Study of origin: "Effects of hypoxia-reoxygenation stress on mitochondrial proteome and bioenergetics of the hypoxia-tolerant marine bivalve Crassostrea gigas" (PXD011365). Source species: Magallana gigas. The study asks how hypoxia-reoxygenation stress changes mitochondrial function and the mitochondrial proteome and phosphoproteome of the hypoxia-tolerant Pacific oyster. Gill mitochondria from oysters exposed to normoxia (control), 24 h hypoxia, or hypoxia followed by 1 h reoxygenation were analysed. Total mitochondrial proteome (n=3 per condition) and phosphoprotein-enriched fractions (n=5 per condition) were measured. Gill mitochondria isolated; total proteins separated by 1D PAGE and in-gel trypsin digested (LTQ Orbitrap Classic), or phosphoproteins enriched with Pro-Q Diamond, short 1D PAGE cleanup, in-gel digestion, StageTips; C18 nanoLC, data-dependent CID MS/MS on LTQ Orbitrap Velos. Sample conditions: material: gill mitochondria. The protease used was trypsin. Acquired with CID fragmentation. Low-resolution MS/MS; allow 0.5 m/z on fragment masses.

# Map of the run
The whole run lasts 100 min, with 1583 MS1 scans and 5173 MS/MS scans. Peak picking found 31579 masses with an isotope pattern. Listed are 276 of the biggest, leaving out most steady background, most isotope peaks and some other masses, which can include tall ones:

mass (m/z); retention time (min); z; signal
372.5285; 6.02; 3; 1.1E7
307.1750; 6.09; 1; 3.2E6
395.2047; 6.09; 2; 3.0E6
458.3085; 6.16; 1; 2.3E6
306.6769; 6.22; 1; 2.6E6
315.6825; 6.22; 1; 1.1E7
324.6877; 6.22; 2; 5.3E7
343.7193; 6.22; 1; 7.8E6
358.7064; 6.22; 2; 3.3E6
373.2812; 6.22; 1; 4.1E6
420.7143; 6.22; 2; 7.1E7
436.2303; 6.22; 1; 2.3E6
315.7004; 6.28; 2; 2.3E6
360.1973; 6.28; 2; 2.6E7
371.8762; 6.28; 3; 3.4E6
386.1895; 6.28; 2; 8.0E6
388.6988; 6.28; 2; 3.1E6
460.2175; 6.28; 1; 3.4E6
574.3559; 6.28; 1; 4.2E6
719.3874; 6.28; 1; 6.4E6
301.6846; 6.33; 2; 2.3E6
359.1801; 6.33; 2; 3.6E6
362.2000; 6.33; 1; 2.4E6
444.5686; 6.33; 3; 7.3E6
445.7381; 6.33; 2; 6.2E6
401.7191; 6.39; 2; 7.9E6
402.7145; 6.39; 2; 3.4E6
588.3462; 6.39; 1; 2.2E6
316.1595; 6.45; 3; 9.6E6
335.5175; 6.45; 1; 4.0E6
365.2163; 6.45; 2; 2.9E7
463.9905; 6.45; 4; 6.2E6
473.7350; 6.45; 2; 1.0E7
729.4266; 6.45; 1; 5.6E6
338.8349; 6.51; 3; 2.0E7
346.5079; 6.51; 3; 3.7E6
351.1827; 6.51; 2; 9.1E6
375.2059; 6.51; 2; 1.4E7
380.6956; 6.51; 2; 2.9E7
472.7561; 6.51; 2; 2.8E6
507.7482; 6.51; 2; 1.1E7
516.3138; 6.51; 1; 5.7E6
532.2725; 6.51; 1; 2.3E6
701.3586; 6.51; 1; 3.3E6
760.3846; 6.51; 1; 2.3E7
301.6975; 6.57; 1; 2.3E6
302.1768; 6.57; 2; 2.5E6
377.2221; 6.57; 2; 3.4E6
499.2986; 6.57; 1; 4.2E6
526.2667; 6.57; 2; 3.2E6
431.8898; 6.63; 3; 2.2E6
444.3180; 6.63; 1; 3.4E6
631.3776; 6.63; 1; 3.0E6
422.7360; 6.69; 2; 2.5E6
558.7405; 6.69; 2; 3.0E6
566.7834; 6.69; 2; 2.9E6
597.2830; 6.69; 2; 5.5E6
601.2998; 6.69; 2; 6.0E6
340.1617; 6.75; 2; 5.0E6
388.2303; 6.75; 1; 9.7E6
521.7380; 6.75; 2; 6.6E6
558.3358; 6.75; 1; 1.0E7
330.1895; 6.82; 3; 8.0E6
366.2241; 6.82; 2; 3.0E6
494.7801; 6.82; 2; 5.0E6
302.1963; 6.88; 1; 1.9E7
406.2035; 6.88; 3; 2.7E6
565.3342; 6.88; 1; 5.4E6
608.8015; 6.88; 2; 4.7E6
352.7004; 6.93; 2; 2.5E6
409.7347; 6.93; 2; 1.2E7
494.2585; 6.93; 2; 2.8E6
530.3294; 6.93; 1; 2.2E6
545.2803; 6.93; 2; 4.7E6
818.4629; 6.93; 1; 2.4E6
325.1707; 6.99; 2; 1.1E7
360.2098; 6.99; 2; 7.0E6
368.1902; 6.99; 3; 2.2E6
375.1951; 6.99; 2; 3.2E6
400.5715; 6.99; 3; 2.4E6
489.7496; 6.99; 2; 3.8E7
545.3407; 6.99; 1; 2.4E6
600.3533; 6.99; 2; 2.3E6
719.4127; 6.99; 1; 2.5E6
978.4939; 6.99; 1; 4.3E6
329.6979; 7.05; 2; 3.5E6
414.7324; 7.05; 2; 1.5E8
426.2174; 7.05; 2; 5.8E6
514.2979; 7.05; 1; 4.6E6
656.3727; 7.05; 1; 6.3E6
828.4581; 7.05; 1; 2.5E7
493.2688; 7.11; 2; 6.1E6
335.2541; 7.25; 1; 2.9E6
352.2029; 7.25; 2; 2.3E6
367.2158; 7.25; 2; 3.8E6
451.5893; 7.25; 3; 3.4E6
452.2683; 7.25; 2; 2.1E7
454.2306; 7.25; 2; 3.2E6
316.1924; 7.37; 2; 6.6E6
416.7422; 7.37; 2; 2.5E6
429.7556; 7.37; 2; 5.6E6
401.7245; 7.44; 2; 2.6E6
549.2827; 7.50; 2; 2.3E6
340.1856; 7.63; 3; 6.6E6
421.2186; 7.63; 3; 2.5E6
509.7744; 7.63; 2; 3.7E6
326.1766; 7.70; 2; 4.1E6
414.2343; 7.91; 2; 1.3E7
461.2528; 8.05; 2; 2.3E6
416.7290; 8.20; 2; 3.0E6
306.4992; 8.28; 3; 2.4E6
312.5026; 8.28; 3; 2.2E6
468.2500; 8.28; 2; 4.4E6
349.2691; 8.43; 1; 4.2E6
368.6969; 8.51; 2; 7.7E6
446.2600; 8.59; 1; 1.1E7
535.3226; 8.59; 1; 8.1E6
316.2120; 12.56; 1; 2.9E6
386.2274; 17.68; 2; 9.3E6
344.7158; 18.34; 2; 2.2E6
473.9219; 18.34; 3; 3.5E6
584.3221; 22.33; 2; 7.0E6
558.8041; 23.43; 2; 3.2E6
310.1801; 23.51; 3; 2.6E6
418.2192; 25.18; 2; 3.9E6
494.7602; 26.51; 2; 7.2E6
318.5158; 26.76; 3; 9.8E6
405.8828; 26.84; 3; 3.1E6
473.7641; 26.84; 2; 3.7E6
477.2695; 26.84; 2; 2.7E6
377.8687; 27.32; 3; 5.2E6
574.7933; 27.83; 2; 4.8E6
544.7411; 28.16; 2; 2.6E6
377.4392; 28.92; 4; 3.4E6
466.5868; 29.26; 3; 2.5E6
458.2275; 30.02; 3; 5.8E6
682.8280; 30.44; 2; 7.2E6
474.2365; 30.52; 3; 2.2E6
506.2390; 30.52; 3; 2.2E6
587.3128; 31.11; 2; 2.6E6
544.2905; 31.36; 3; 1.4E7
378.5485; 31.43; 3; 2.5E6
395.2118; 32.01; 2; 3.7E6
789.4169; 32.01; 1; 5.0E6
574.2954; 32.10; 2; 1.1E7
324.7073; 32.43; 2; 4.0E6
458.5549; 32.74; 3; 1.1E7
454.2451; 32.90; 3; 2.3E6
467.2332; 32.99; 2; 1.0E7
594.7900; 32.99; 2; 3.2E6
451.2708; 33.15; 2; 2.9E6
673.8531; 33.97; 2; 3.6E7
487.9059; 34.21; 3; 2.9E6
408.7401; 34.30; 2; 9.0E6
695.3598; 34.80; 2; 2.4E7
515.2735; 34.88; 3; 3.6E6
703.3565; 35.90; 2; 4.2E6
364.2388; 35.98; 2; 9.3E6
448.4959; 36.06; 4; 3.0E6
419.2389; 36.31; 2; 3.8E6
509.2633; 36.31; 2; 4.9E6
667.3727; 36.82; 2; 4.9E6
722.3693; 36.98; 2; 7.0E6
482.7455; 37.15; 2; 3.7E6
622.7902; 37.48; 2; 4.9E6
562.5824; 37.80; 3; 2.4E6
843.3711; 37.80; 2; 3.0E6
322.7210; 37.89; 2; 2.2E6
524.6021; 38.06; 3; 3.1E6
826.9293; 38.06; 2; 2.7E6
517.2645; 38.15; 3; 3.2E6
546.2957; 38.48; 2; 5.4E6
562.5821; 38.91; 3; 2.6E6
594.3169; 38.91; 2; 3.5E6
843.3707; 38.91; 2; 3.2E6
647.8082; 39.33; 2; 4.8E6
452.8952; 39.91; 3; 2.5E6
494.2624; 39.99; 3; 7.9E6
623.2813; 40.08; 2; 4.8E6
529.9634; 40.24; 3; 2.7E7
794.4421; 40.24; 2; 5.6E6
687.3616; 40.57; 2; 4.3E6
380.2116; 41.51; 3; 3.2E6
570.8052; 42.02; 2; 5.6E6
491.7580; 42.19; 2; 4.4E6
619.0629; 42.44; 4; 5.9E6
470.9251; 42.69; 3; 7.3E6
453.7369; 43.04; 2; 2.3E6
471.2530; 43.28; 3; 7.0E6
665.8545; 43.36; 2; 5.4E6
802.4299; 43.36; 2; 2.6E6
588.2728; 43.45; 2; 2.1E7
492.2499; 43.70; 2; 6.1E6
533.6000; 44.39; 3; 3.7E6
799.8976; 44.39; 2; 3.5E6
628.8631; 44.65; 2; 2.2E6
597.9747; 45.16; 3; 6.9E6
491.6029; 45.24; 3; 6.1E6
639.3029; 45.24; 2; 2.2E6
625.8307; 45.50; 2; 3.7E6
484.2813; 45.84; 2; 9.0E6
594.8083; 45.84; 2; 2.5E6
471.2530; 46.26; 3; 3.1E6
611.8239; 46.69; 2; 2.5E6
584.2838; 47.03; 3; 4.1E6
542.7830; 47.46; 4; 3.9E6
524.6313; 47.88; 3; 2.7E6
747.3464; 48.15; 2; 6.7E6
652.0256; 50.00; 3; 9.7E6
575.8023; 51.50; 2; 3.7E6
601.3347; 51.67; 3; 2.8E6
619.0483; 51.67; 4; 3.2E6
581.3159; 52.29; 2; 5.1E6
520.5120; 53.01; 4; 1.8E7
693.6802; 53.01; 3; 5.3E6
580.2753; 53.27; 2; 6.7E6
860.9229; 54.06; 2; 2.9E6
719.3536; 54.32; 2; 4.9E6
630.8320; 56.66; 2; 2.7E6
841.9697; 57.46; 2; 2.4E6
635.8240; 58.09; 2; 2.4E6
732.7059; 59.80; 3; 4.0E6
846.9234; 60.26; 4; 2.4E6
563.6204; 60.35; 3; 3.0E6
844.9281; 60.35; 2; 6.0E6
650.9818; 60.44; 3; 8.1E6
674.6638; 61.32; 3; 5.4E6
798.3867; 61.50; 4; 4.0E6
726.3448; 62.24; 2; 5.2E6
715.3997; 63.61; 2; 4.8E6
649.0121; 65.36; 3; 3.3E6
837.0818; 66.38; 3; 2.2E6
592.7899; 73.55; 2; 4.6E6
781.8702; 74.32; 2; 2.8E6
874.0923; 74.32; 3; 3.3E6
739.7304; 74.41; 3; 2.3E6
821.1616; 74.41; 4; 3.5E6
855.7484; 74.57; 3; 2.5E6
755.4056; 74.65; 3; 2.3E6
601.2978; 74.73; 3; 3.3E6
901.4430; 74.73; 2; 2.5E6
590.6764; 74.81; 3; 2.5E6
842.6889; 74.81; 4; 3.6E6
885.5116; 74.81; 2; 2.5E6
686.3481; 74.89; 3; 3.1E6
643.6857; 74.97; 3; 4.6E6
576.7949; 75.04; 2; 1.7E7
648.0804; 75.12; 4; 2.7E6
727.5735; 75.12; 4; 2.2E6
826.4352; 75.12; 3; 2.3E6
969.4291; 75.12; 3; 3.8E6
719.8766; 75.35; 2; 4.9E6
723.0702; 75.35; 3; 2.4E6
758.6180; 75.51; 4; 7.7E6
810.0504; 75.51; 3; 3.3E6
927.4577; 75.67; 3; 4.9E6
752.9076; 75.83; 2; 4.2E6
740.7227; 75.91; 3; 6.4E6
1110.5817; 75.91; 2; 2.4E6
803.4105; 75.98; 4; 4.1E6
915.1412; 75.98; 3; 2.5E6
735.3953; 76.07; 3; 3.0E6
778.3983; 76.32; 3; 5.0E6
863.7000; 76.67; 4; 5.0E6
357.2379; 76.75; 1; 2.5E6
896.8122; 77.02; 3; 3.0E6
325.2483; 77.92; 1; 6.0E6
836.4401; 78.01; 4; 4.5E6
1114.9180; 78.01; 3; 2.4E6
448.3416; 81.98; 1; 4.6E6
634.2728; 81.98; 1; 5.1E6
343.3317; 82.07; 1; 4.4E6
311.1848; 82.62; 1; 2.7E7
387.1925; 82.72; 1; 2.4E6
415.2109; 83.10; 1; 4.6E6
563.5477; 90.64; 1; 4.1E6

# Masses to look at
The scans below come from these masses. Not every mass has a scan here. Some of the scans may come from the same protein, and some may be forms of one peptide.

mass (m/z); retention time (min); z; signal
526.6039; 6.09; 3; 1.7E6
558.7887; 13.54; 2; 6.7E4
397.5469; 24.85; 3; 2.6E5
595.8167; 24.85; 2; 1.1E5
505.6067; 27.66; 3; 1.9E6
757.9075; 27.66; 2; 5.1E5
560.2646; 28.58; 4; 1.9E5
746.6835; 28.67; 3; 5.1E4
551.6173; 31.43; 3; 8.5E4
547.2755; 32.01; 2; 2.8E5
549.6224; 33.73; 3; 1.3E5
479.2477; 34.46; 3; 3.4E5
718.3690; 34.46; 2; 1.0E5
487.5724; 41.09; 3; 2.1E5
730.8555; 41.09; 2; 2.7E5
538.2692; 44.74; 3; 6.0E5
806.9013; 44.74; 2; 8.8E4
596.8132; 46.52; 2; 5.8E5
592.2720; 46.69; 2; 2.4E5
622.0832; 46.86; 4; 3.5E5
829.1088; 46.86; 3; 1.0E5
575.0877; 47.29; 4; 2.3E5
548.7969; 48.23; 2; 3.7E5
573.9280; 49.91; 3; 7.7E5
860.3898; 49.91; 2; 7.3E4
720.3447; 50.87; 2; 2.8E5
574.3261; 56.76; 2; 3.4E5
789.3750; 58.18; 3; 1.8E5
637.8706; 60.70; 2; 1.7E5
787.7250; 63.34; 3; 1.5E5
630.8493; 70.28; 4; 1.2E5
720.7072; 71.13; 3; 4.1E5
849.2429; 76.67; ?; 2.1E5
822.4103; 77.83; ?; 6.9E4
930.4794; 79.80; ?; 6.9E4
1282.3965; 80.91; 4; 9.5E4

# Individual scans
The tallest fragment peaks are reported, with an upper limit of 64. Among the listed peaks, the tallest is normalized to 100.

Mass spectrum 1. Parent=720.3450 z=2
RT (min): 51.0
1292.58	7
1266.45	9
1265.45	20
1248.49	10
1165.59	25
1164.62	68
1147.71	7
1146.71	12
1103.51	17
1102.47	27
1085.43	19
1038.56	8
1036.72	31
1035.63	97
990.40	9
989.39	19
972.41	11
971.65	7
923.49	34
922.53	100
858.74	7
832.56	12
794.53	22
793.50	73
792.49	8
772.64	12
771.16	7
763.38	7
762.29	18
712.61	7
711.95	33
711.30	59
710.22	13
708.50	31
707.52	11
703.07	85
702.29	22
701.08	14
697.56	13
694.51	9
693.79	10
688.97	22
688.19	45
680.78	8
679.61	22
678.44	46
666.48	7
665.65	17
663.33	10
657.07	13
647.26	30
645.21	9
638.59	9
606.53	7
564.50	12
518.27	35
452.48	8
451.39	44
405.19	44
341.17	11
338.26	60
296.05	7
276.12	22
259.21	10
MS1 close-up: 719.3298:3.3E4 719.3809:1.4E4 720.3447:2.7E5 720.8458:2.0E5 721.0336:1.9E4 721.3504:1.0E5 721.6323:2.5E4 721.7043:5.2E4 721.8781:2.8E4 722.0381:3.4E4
ID: M[Oxidation]QELEDNLLYR, 99%
Labelled peaks: y2+ +YR (338.26); y3+ +L (451.39); y4+ +L (564.50); y5+ +N (678.44); y6+ +D (793.50); y7+ +E (922.53); y8+ +L (1035.63); y9+ +E (1164.62); y10+ +Q (1292.58); b2+ +M[Oxidation]Q (276.12); b3+ +E (405.19); b4+ +L (518.27); b5+ +E (647.26); b6+ +D (762.29); b8+ +NL (989.39); b9+ +L (1102.47); y9-H2O+ (1146.71); b2-NH3+ (259.21); b8-H2O+ (971.65); b8-NH3+ (972.41); b9-NH3+ (1085.43); b10-NH3+ (1248.49); parent-H2O++ (711.30); y3+ M+1 (452.48); y5+ M+1 (679.61); b6+ M+1 (763.38); y6+ M+1 (794.53); y7+ M+1 (923.49); b8+ M+1 (990.40); y8+ M+1 (1036.72); b9+ M+1 (1103.51); y9-H2O+ M+1 (1147.71); y9+ M+1 (1165.59)

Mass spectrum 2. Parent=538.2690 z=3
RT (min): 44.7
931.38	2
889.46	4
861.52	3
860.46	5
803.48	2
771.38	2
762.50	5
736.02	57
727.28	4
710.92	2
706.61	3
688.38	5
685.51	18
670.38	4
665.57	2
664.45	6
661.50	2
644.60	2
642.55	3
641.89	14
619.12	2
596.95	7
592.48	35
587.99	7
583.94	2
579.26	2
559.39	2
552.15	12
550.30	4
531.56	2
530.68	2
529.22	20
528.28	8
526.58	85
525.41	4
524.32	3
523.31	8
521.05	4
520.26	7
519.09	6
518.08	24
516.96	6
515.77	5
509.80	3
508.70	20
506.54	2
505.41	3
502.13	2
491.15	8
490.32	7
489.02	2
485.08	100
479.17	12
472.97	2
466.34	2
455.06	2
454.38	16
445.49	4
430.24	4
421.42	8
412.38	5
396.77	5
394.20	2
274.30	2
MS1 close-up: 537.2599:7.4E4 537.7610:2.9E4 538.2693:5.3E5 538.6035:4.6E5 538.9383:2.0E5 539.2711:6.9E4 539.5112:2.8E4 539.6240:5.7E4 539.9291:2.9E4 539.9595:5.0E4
ID: AATSVFEDKNEFVR, 99%
Labelled peaks: y2+ +VR (274.30); y3+ +F (421.42); y4+ +E (550.30); y5+ +N (664.45); y7++ +DK (454.38); y9++ +FE (592.48); y10++ +V (641.89); y11++ +S (685.51); y12++ +T (736.02); y13++ +A (771.38); b5+ (430.24); y12-H2O+++ (485.08); y13-H2O+++ (508.70); y5+ M+1 (665.57)

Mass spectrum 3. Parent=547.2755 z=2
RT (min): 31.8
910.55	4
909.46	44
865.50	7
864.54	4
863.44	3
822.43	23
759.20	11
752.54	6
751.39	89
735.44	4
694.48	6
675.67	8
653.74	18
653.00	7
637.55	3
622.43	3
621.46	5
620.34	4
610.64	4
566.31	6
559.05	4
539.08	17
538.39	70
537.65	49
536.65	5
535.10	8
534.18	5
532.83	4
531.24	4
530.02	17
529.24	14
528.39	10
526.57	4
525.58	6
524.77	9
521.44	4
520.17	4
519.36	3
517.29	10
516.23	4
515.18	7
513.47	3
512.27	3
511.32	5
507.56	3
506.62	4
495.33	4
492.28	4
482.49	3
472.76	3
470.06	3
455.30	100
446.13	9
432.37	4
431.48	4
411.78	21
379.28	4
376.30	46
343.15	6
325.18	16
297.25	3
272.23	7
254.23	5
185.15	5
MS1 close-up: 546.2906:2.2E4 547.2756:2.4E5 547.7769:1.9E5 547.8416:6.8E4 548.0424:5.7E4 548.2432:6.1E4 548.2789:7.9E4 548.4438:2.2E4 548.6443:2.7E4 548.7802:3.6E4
ID: AISAPQM[Oxidation]FGR, 99%
Labelled peaks: y3+ +FGR (379.28); y6+ +PQM[Oxidation] (751.39); y6++ (376.30); y7+ +A (822.43); y7++ (411.78); y8+ +S (909.46); y8++ (455.30); b2+ +AI (185.15); b3+ +S (272.23); b4+ +A (343.15); b3-H2O+ (254.23); b4-H2O+ (325.18); parent-H2O++ (538.39); y6+ M+1 (752.54); y8+ M+1 (910.55)

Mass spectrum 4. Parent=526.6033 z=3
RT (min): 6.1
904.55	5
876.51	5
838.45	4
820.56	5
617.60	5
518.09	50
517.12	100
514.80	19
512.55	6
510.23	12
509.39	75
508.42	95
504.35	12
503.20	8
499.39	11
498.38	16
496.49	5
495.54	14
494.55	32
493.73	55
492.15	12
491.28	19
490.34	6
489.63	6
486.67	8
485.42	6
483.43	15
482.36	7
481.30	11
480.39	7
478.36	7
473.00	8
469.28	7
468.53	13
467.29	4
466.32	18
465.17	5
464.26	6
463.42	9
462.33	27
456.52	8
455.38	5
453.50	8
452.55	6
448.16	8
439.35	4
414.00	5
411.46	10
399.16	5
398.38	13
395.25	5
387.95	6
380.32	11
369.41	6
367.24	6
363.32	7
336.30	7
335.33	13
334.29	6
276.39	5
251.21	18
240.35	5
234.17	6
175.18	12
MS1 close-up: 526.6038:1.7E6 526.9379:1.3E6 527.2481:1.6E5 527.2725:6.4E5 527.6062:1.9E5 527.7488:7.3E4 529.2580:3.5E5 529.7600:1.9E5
ID: unassigned

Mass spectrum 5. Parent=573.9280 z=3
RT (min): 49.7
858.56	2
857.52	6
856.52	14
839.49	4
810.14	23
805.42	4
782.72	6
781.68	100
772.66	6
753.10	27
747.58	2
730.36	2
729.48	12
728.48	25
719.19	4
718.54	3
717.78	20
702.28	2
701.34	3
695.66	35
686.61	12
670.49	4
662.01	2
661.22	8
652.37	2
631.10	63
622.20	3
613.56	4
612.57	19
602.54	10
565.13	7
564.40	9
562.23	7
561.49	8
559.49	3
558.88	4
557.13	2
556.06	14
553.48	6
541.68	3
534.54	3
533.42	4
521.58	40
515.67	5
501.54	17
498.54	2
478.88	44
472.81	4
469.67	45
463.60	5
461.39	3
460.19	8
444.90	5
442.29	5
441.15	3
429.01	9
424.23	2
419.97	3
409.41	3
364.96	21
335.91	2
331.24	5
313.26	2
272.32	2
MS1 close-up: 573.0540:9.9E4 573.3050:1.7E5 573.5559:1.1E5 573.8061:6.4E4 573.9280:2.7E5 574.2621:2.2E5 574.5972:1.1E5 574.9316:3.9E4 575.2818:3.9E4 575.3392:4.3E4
ID: TGGDEGSDIAFHFNPR, 99%
Labelled peaks: y4+ (533.42); y5+ +H (670.49); y8++ +IAF (501.54); y9++ +D (558.88); y10++ +S (602.54); y11++ +G (631.10); y12++ +E (695.66); y13++ +D (753.10); y14++ +G (781.68); y14+++ (521.58); y15++ +G (810.14); b4+ (331.24); b5+ +E (460.19); b8+ +GSD (719.19)

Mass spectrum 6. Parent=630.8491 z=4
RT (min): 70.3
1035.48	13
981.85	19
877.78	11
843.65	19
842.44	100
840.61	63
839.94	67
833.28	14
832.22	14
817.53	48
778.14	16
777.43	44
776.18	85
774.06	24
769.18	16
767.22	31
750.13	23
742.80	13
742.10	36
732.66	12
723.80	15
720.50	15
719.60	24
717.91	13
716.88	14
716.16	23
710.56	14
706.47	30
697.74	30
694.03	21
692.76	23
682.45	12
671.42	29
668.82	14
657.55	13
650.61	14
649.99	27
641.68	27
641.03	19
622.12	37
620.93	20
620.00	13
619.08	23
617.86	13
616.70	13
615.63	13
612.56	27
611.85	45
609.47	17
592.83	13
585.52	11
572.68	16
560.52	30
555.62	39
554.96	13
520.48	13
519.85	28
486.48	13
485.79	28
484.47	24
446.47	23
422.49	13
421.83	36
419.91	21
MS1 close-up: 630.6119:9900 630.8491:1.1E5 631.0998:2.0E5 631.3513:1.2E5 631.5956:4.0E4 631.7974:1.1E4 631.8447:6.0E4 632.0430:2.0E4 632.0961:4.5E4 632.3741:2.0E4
ID: ARPALEEAEAALNTIKPADIATVR, 99%
Labelled peaks: y4+ (446.47); y8+ (842.44); y8++ (421.83); y12++ (649.99); y13++ +L (706.47); y14++ +A (742.10); y17++ +AEA (877.78); y23+++ (817.53); b8++ (419.91); b9++ +E (484.47); b10++ +A (519.85); b11++ +A (555.62); b12++ +L (611.85); b13++ +N (668.82); b14++ +T (719.60); b15++ +I (776.18); b16++ +K (839.94); b19++ +PAD (981.85); b7+ or b15-H2O++ (767.22)

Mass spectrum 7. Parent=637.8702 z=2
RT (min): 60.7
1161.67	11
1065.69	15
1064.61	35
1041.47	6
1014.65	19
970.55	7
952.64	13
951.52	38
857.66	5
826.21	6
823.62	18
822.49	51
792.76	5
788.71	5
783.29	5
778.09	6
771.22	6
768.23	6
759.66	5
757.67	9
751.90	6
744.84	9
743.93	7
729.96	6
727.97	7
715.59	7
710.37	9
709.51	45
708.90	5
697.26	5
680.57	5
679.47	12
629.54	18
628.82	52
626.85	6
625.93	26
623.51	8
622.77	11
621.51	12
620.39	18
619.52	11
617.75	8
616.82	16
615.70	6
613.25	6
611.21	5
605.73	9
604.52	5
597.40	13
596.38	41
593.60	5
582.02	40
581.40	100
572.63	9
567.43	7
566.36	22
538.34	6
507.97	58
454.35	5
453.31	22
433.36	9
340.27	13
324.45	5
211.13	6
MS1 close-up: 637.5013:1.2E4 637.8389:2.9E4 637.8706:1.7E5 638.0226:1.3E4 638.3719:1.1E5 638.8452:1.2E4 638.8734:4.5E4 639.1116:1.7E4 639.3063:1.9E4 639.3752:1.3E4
ID: IPLEIIYQASK, 99%
Labelled peaks: y4+ (433.36); y5+ +Y (596.38); y6+ +I (709.51); y7+ +I (822.49); y8+ +E (951.52); y9+ +L (1064.61); y10+ +P (1161.67); y10++ (581.40); b2+ +IP (211.13); b4+ +LE (453.31); b5+ +I (566.36); b6+ +I (679.47); b8+ +YQ (970.55); b9+ +A (1041.47); a5+ (538.34); parent-H2O++ (628.82); b4+ M+1 (454.35); b5+ M+1 (567.43); y5+ M+1 (597.40); b6+ M+1 (680.57); y6+ M+1 (710.37); y7+ M+1 (823.62); y8+ M+1 (952.64); y9+ M+1 (1065.69)

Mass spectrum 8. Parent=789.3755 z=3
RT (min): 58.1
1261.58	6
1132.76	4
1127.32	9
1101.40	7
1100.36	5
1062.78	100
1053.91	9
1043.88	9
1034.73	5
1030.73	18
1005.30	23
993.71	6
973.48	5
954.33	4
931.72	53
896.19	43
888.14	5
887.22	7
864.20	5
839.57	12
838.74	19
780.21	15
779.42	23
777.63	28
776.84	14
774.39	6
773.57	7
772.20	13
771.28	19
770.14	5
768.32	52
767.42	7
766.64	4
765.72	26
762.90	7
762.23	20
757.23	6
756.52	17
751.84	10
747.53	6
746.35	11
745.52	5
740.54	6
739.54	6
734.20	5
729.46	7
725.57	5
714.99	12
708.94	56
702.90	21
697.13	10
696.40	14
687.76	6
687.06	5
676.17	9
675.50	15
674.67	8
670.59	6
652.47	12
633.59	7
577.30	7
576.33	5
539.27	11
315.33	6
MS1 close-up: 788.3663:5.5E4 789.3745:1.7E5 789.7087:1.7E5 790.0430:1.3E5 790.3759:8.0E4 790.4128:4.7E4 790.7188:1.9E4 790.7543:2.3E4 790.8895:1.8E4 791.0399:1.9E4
ID: IEDM[Oxidation]ANM[Oxidation]TYLNEASVLHNLR, 99%
Labelled peaks: y4+ (539.27); y5+ +L (652.47); y11++ (633.59); y12++ +Y (714.99); y13++ +T (765.72); y15++ +NM[Oxidation] (896.19); y16++ +A (931.72); y17++ +M[Oxidation] (1005.30); y18++ +D (1062.78); y18+++ (708.94); y19++ +E (1127.32); b5+ (576.33); b9+ (1101.40); b12++ +LNE (729.46); y19+++ or y6+ (751.84); y7+ or y14++ (838.74)

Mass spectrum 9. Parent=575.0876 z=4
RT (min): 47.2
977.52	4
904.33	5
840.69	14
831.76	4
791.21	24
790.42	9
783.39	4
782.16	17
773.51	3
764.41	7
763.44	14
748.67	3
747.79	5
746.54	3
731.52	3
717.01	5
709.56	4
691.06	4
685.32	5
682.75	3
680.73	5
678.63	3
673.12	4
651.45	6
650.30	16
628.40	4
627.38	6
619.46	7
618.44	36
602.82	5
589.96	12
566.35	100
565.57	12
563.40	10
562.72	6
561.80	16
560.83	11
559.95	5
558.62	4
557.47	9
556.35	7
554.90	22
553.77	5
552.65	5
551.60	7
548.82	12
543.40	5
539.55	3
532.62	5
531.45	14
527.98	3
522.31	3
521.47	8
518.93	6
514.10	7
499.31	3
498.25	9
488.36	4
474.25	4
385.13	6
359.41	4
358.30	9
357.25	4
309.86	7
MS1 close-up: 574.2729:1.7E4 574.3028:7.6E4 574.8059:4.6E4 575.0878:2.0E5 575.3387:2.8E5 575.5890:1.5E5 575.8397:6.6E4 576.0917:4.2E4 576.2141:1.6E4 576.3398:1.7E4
ID: IIITITKKDPTAPSTVSGVEVK, 90%
Labelled peaks: y4+ (474.25); y5+ +G (531.45); y6+ +S (618.44); b15++ (791.21); b16++ +V (840.69); b16+++ (560.83); b17+++ +S (589.96); y3-H2O+ (357.25); y3-NH3+ (358.30); b15-H2O++ (782.16); y5+ M+1 (532.62); y6+ M+1 (619.46)

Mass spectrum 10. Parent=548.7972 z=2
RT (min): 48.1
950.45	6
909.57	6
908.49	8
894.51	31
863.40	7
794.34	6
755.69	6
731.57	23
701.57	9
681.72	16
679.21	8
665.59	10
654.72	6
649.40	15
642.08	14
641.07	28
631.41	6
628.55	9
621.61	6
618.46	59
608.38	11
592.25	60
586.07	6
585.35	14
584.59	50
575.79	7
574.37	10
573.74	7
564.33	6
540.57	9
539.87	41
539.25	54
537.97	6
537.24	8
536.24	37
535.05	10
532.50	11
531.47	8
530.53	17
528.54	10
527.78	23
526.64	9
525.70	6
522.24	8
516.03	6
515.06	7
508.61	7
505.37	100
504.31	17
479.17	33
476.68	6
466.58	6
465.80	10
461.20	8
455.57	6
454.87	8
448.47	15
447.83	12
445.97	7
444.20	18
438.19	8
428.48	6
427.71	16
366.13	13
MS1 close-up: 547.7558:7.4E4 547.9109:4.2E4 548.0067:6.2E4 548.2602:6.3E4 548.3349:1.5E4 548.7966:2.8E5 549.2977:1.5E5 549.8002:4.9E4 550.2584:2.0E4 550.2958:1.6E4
ID: SDYLIGTISK, 99%
Labelled peaks: y4+ (448.47); y5+ +G (505.37); y6+ +I (618.46); y7+ +L (731.57); y8+ +Y (894.51); y8++ (447.83); b3+ +SDY (366.13); b4+ +L (479.17); b5+ +I (592.25); b6+ +G (649.40); b8+ +TI (863.40); b9+ +S (950.45); b4-H2O+ (461.20); b5-H2O+ (574.37); b6-H2O+ (631.41); a5+ (564.33); parent-H2O++ (539.87)

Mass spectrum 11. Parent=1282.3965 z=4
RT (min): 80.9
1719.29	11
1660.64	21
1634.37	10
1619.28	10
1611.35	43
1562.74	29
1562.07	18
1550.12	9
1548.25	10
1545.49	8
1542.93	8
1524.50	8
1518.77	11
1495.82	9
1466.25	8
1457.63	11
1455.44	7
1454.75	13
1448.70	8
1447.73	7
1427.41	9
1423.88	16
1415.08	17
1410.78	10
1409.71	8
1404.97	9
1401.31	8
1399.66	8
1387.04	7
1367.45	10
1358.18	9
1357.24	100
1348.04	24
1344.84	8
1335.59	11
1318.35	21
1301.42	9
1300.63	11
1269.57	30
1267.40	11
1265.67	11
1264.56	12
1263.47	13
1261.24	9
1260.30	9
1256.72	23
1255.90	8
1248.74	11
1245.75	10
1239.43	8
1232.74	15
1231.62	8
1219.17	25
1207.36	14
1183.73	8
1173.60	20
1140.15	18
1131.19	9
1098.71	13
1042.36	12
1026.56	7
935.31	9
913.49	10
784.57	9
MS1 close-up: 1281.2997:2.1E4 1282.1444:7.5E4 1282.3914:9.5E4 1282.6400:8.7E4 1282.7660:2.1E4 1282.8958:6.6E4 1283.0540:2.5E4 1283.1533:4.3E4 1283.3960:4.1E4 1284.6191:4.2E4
ID: unidentified

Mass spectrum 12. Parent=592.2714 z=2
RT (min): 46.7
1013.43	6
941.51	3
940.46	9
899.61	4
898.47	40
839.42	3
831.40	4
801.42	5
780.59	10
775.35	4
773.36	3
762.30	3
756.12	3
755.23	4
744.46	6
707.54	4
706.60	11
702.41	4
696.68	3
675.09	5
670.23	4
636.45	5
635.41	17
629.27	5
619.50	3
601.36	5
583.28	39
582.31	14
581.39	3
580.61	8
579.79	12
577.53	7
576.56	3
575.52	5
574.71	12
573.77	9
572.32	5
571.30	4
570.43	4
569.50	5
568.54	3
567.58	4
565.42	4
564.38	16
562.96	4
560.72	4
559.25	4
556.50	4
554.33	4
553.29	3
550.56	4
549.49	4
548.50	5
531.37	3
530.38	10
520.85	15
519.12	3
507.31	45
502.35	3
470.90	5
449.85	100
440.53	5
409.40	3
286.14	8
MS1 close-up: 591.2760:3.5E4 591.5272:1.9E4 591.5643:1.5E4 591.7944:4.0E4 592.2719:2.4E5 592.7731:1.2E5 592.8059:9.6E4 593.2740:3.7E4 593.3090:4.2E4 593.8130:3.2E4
ID: GLDPGN[Deamidated]GYSFR, 98%
Labelled peaks: y3+ +SFR (409.40); y4+ +Y (572.32); y5+ +G (629.27); y6+ +N[Deamidated] (744.46); y7+ +G (801.42); y8+ +P (898.47); y8++ (449.85); y9+ +D (1013.43); y9++ (507.31); b3+ +GLD (286.14); b8+ (775.35); y4-H2O+ (554.33); parent-H2O++ (583.28); y8+ M+1 (899.61)

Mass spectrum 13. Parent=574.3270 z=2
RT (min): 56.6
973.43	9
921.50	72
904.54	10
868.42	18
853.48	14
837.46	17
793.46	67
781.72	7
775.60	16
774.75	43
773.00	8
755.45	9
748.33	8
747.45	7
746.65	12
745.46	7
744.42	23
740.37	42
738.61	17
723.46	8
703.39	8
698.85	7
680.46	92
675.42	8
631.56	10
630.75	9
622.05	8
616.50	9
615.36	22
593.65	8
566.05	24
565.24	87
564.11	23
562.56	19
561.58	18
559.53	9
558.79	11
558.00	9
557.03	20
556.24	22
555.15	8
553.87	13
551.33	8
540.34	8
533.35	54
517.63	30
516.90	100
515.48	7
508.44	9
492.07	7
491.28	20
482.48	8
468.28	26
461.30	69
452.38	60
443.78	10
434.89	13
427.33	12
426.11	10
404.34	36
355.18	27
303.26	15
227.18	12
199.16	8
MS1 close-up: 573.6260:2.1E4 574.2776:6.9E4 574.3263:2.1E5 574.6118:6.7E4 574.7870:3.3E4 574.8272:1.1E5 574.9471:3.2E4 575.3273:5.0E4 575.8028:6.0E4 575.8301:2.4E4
ID: LIQLFETQR, 99%
Labelled peaks: y2+ +QR (303.26); y3+ +T (404.34); y4+ +E (533.35); y5+ +F (680.46); y6+ +L (793.46); y7+ +Q (921.50); y7++ (461.30); b2+ +LI (227.18); b3+ +Q (355.18); b4+ +L (468.28); b5+ +F (615.36); b6+ +E (744.42); b8+ +TQ (973.43); y4-H2O+ (515.48); a2+ (199.16); parent-H2O++ (565.24); b5+ M+1 (616.50); b6+ M+1 (745.46)

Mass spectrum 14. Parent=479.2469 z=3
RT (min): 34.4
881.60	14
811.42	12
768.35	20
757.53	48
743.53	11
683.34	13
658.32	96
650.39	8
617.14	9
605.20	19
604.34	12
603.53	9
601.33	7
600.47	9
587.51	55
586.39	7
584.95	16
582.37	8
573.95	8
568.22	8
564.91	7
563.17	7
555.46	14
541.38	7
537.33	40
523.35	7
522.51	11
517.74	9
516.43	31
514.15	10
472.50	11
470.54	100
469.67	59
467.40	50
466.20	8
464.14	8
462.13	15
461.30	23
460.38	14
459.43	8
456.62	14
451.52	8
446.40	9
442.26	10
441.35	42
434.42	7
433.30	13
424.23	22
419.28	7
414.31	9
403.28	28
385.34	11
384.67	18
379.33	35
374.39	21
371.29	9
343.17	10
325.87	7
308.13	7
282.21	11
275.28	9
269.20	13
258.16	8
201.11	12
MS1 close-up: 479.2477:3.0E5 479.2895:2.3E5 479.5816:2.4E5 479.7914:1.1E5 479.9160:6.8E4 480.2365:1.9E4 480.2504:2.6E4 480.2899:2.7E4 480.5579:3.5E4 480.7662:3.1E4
ID: EASDRLNIYQAR, 85% or anything else, 15%
Labelled peaks: y3+ +QAR (374.39); y4+ +Y (537.33); y5+ +I (650.39); y5++ (325.87); y8++ +RLN (517.74); b2+ +EA (201.11); b4+ +SD (403.28); b5-H2O+ (541.38); b8-H2O++ (441.35)

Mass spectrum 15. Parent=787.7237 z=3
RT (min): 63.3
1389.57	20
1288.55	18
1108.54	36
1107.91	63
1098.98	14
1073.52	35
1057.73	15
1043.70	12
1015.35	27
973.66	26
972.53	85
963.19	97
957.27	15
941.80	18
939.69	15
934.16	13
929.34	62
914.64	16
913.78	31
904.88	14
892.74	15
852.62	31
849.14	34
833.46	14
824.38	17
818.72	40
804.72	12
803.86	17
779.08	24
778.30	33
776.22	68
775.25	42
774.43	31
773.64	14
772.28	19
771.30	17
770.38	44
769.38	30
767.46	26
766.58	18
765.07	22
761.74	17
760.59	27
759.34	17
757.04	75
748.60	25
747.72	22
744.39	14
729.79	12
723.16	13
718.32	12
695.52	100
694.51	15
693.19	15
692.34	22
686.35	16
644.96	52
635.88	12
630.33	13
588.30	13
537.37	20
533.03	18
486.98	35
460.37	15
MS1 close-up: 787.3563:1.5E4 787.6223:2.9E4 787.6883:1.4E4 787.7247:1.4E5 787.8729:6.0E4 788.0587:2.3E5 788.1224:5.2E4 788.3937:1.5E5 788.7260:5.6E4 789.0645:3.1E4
ID: M[Oxidation]SSGNLLEQAQLTPSEVQDAVK, 60% or anything else, 40%
Labelled peaks: y9+ (972.53); y9++ (486.98); y10+ +T (1073.52); y10++ (537.37); b12+ (1288.55); b12++ (644.96); b13+ +T (1389.57); b13++ (695.52); b12-H2O++ (635.88); b13-H2O++ (686.35); b15-H2O++ (778.30); b11++ or b6-H2O+ (588.30); y21++ or b21++ (1107.91); y9+ M+1 (973.66)

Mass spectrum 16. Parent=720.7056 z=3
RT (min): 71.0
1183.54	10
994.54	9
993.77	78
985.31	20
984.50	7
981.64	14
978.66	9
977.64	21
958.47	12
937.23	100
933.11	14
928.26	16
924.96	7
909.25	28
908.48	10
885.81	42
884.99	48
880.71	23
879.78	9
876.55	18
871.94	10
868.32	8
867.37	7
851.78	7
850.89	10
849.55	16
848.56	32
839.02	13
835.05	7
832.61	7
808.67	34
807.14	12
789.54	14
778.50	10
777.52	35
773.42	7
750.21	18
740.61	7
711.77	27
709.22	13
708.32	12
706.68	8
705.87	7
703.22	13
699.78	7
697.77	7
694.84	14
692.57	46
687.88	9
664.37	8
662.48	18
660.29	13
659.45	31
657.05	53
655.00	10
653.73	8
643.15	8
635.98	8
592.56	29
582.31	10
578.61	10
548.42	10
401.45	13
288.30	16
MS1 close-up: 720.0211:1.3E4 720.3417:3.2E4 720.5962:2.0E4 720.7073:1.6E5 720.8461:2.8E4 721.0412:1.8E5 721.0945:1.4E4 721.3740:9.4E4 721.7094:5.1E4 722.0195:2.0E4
ID: IAQITGHTFDVEADNFLLR, 99%
Labelled peaks: y2+ +LR (288.30); y3+ +L (401.45); y4+ +F (548.42); y5+ +N (662.48); y6+ +D (777.52); y7+ +A (848.56); y8+ +E (977.64); y15++ (868.32); y16++ +I (924.96); y17+++ +Q (659.45); b11++ (592.56); b12++ +E (657.05); b13++ +A (692.57); b14++ +D (750.21); b15++ +N (807.14); b16++ +F (880.71); b17++ +L (937.23); b18++ +L (993.77); y14-H2O++ (808.67); b17-H2O++ (928.26); b18-H2O++ (984.50); y6+ M+1 (778.50); y7+ M+1 (849.55); y8+ M+1 (978.66)

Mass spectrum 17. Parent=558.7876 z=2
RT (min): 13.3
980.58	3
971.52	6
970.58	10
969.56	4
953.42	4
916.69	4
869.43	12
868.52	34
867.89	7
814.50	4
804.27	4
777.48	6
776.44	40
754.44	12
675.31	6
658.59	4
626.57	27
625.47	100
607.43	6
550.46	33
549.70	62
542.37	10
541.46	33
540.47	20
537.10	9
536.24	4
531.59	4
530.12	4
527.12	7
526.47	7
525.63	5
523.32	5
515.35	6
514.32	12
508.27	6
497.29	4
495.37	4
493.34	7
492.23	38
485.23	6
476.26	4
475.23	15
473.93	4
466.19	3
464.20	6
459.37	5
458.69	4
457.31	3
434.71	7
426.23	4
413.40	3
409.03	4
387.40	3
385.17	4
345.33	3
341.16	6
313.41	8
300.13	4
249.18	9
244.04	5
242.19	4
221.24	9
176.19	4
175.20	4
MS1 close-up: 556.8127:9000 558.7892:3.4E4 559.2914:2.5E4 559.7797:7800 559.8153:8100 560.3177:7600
ID: FTNEPPQGVK, 99%
Labelled peaks: y6+ (625.47); y6++ (313.41); y7+ +E (754.44); y8+ +N (868.52); y9+ +T (969.56); b2+ +FT (249.18); b4+ +NE (492.23); b7+ +PPQ (814.50); b9+ +GV (970.58); y4-H2O+ (413.40); y6-H2O+ (607.43); b3-H2O+ (345.33); b4-NH3+ (475.23); b9-NH3+ (953.42); a2+ (221.24); a4+ (464.20); parent-H2O++ (549.70); b4-NH3+ M+1 (476.26); b4+ M+1 (493.34); y6+ M+1 (626.57); y8+ M+1 (869.43); b9+ M+1 (971.52)

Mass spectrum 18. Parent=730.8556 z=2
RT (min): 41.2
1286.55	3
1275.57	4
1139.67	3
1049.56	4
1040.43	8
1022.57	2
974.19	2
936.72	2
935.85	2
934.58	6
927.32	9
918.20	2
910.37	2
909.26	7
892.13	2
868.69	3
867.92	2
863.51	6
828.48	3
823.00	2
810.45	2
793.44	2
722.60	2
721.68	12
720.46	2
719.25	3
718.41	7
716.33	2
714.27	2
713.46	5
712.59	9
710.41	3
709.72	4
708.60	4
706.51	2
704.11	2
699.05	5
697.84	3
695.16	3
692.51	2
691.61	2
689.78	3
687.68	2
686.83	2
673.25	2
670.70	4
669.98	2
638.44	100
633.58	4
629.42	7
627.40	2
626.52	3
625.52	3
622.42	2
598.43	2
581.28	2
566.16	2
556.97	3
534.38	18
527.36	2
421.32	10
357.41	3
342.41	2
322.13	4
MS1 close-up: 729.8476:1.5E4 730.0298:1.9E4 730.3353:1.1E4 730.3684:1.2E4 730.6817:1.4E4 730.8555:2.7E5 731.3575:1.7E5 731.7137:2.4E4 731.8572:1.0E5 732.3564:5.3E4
ID: ANPEDAETVIVM[Oxidation]R, 99%
Labelled peaks: y2+ +M[Oxidation]R (322.13); y3+ +V (421.32); y4+ +I (534.38); y5+ +V (633.58); y7+ +ET (863.51); y8+ +A (934.58); y9+ +D (1049.56); y11+ +PE (1275.57); y11++ (638.44); b5+ (527.36); b6+ +A (598.43); b8+ +ET (828.48); b9+ +V (927.32); b10+ +I (1040.43); b11+ +V (1139.67); b12+ +M[Oxidation] (1286.55); y6-H2O+ (716.33); b7-NH3+ (710.41); b10-H2O+ (1022.57); parent-H2O++ (721.68)

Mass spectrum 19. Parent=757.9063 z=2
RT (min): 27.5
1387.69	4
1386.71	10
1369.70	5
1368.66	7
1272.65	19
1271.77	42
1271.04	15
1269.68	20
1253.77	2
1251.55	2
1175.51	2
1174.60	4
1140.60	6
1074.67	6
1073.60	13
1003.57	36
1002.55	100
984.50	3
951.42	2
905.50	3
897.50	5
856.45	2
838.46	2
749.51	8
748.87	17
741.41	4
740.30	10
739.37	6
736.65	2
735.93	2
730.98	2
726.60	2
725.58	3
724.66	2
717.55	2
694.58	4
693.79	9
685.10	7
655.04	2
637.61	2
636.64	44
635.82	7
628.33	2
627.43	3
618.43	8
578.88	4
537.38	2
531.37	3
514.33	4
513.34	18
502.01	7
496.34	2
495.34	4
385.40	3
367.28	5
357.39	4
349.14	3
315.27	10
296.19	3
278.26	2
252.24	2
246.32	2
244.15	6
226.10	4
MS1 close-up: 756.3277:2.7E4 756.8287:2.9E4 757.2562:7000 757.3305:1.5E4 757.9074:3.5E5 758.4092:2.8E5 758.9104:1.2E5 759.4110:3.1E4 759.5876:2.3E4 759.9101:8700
ID: KDPTAPSTVSGVEVK, 99%
Labelled peaks: y2+ +VK (246.32); y5+ +GVE (531.37); y6+ +S (618.43); y7+ +V (717.55); y9+ +ST (905.50); y10+ +P (1002.55); y10++ (502.01); y11+ +A (1073.60); y11++ (537.38); y12+ +T (1174.60); y13+ +P (1271.77); y13++ (636.64); y14+ +D (1386.71); y14++ (693.79); b2+ +KD (244.15); b9+ (897.50); b10+ +S (984.50); b12+ +GV (1140.60); b13+ +E (1269.68); y12-H2O++ (578.88); y13-H2O+ (1253.77); b2-H2O+ (226.10); b5-H2O+ (495.34); b13-H2O+ (1251.55); b5+ or y5-H2O+ (513.34); parent-H2O++ (748.87); y10+ M+1 (1003.57); y11+ M+1 (1074.67); y12+ M+1 (1175.51); y13+ M+1 (1272.65); y14+ M+1 (1387.69)

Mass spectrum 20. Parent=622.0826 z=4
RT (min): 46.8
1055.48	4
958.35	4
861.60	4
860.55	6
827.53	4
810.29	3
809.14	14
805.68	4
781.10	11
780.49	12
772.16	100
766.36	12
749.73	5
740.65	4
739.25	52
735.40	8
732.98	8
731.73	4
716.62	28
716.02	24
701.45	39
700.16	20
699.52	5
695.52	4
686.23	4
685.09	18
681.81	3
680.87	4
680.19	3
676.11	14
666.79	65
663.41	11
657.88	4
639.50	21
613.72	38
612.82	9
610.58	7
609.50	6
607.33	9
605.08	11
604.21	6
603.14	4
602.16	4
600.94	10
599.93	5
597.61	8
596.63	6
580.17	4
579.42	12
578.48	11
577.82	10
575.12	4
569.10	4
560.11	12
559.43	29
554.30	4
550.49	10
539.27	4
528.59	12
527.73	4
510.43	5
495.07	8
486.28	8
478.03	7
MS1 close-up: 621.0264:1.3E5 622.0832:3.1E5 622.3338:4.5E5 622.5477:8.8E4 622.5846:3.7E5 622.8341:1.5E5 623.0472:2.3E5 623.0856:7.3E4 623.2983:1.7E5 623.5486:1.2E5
ID: ATVLNAEKVEVTLEQPNGDKTTK, 99%
Labelled peaks: y8+ (860.55); y10++ +EQ (559.43); y12++ +TL (666.79); y13++ +V (716.02); y17+++ (639.50); y18+++ +A (663.41); y19+++ +N (701.45); b7+ (699.52); b8+ +K (827.53); b10+ +VE (1055.48); b10++ (528.59); b11++ +V (577.82); b13++ +TL (685.09); b13-H2O++ (676.11); y14++ or b22+++ (780.49)

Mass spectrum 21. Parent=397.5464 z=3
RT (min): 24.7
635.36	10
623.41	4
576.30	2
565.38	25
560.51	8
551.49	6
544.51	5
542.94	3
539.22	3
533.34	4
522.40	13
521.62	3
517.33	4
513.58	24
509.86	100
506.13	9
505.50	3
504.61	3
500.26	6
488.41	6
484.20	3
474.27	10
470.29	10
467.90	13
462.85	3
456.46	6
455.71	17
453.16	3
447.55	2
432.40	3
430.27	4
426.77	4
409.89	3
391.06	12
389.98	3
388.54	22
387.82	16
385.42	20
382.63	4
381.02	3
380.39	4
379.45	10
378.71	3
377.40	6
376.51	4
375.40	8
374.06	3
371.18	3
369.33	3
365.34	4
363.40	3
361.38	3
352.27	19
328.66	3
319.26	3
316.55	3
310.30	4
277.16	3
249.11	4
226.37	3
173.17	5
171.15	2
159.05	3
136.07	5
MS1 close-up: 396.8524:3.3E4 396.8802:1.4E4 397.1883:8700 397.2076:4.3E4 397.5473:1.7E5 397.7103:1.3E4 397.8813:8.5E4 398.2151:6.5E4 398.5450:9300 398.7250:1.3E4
ID: ATAEDVSEKLK, 99%
Labelled peaks: y3+ +KLK (388.54); y6++ +VSE (352.27); y8++ +ED (474.27); y9++ +A (509.86); y10++ +T (560.51); b2+ +AT (173.17); b5+ +AED (488.41); b5-H2O+ (470.29)

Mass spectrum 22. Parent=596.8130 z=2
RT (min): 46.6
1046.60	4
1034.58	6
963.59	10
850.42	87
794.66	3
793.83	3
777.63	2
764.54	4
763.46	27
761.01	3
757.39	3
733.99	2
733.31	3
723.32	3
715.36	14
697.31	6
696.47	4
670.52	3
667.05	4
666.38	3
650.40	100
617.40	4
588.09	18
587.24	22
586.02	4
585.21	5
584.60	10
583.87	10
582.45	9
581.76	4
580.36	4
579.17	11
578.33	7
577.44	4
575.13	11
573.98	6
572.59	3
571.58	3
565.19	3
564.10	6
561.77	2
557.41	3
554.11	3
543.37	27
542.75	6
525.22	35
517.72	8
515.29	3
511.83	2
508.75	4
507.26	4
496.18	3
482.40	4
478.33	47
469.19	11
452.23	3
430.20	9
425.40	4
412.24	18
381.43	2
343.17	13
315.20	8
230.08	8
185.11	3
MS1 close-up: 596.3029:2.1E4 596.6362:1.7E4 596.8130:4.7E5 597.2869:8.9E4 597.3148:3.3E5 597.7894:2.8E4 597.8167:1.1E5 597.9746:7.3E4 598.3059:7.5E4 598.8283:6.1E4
ID: SAAISIGDPSFK, 99%
Labelled peaks: y4+ (478.33); y6+ +GD (650.40); y7+ +I (763.46); y8+ +S (850.42); y9+ +I (963.59); y9++ (482.40); y10+ +A (1034.58); y10++ (517.72); b3+ +SAA (230.08); b4+ +I (343.17); b5+ +S (430.20); b6+ +I (543.37); b8+ +GD (715.36); b11+ +PSF (1046.60); b5-H2O+ (412.24); b7-H2O+ (582.45); b8-H2O+ (697.31); a4+ (315.20); a6+ (515.29); y7+ M+1 (764.54)

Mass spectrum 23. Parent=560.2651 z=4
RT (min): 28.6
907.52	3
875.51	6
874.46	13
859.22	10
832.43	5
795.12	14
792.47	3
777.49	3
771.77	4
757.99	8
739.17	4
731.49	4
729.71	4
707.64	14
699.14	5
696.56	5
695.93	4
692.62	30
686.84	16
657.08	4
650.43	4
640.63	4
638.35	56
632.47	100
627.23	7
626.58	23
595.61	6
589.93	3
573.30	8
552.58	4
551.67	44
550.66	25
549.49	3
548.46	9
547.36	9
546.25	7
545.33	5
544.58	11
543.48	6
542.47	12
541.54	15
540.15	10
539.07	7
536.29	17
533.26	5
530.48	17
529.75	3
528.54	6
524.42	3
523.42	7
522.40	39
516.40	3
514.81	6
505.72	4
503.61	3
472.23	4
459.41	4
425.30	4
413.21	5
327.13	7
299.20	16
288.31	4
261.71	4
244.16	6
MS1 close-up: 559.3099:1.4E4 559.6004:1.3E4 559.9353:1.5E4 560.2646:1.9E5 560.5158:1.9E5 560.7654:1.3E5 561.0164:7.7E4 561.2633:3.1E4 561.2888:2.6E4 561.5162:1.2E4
ID: YYQKLETEKEEM[Oxidation]QPSYR, 99%
Labelled peaks: y3+ +SYR (425.30); y4+ +P (522.40); y5+ +Q (650.43); y11++ (707.64); y15+++ (638.35); y16+++ +Y (692.62); b2+ +YY (327.13); b12++ (795.12); b12+++ (530.48); b13++ +Q (859.22); b13+++ (573.30); b14++ +P (907.52); a2+ (299.20); y4+ M+1 (523.42)

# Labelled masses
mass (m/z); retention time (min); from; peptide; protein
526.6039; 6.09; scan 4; unknown; -
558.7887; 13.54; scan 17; FTNEPPQGVK; Dynein heavy chain 5, axonemal (K1QHI6)
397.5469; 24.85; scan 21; ATAEDVSEKLK; Dynein heavy chain 5, axonemal (K1QHI6)
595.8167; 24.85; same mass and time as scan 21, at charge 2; ATAEDVSEKLK; Dynein heavy chain 5, axonemal (K1QHI6)
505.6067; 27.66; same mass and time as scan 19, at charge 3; KDPTAPSTVSGVEVK; Uncharacterized protein (A0A8W8NR62)
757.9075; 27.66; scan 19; KDPTAPSTVSGVEVK; Uncharacterized protein (A0A8W8NR62)
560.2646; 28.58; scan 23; YYQKLETEKEEM[Oxidation]QPSYR; Dynein heavy chain 5, axonemal (K1QHI6)
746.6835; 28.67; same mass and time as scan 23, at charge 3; YYQKLETEKEEM[Oxidation]QPSYR; Dynein heavy chain 5, axonemal (K1QHI6)
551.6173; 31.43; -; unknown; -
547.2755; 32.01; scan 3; AISAPQM[Oxidation]FGR; Dynein heavy chain 5, axonemal (K1QHI6)
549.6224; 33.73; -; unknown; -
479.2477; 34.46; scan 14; EASDRLNIYQAR; Dynein heavy chain 5, axonemal (K1QHI6)
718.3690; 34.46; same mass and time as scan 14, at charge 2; EASDRLNIYQAR; Dynein heavy chain 5, axonemal (K1QHI6)
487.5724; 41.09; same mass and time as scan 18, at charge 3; ANPEDAETVIVM[Oxidation]R; Dynein heavy chain 5, axonemal (K1QHI6)
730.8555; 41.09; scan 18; ANPEDAETVIVM[Oxidation]R; Dynein heavy chain 5, axonemal (K1QHI6)
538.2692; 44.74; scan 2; AATSVFEDKNEFVR; Enterin neuropeptide (K1R0I1)
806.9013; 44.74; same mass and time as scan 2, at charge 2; AATSVFEDKNEFVR; Enterin neuropeptide (K1R0I1)
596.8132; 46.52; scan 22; SAAISIGDPSFK; Dynein heavy chain 5, axonemal (K1QHI6)
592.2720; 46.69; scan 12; GLDPGN[Deamidated]GYSFR; Contactin (A0A8W8NK61)
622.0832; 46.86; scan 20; ATVLNAEKVEVTLEQPNGDKTTK; Uncharacterized protein (A0A8W8NR62)
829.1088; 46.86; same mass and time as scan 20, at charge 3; ATVLNAEKVEVTLEQPNGDKTTK; Uncharacterized protein (A0A8W8NR62)
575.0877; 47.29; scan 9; IIITITKKDPTAPSTVSGVEVK; Uncharacterized protein (A0A8W8NR62)
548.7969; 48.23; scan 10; SDYLIGTISK; Dynein heavy chain 5, axonemal (K1QHI6)
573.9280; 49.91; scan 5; TGGDEGSDIAFHFNPR; Galectin domain-containing protein (A0A8W8I6M7)
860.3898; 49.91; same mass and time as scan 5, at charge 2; TGGDEGSDIAFHFNPR; Galectin domain-containing protein (A0A8W8I6M7)
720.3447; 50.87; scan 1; M[Oxidation]QELEDNLLYR; Dynein heavy chain 5, axonemal (K1QHI6)
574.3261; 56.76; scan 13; LIQLFETQR; Dynein heavy chain 5, axonemal (K1QHI6)
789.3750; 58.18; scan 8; IEDM[Oxidation]ANM[Oxidation]TYLNEASVLHNLR; Myosin heavy chain, striated muscle (K1QRU8)
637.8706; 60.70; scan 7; IPLEIIYQASK; Contactin (A0A8W8NK61)
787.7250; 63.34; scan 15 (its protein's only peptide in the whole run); M[Oxidation]SSGNLLEQAQLTPSEVQDAVK (uncertain); ABC transporter domain-containing protein (A0A8W8MYZ0), if the peptide is right (rests on one peptide)
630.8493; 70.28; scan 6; ARPALEEAEAALNTIKPADIATVR; a variant or close relative of Dynein heavy chain 5, axonemal (K1QHI6)
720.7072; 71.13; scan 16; IAQITGHTFDVEADNFLLR; Dynein heavy chain 5, axonemal (K1QHI6)
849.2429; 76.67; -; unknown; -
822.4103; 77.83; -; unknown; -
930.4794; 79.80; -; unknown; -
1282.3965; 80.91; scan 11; unknown; -

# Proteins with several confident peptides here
- Scans 1, 3, 6, 10, 13, 14, 16, 17, 18, 21, 22 and 23: 12 peptides of Dynein heavy chain 5, axonemal (CGI_10010994, K1QHI6, Magallana gigas) or of its close relatives.
- Scans 7 and 12: 2 peptides of Contactin (A0A8W8NK61, Magallana gigas). These scans cover residues 416-426 and 889-899 of its 1285 residues.
- Scans 9, 19 and 20: 3 peptides of Uncharacterized protein (A0A8W8NR62, Magallana gigas). These scans cover residues 395-417 and 439-460 of its 810 residues.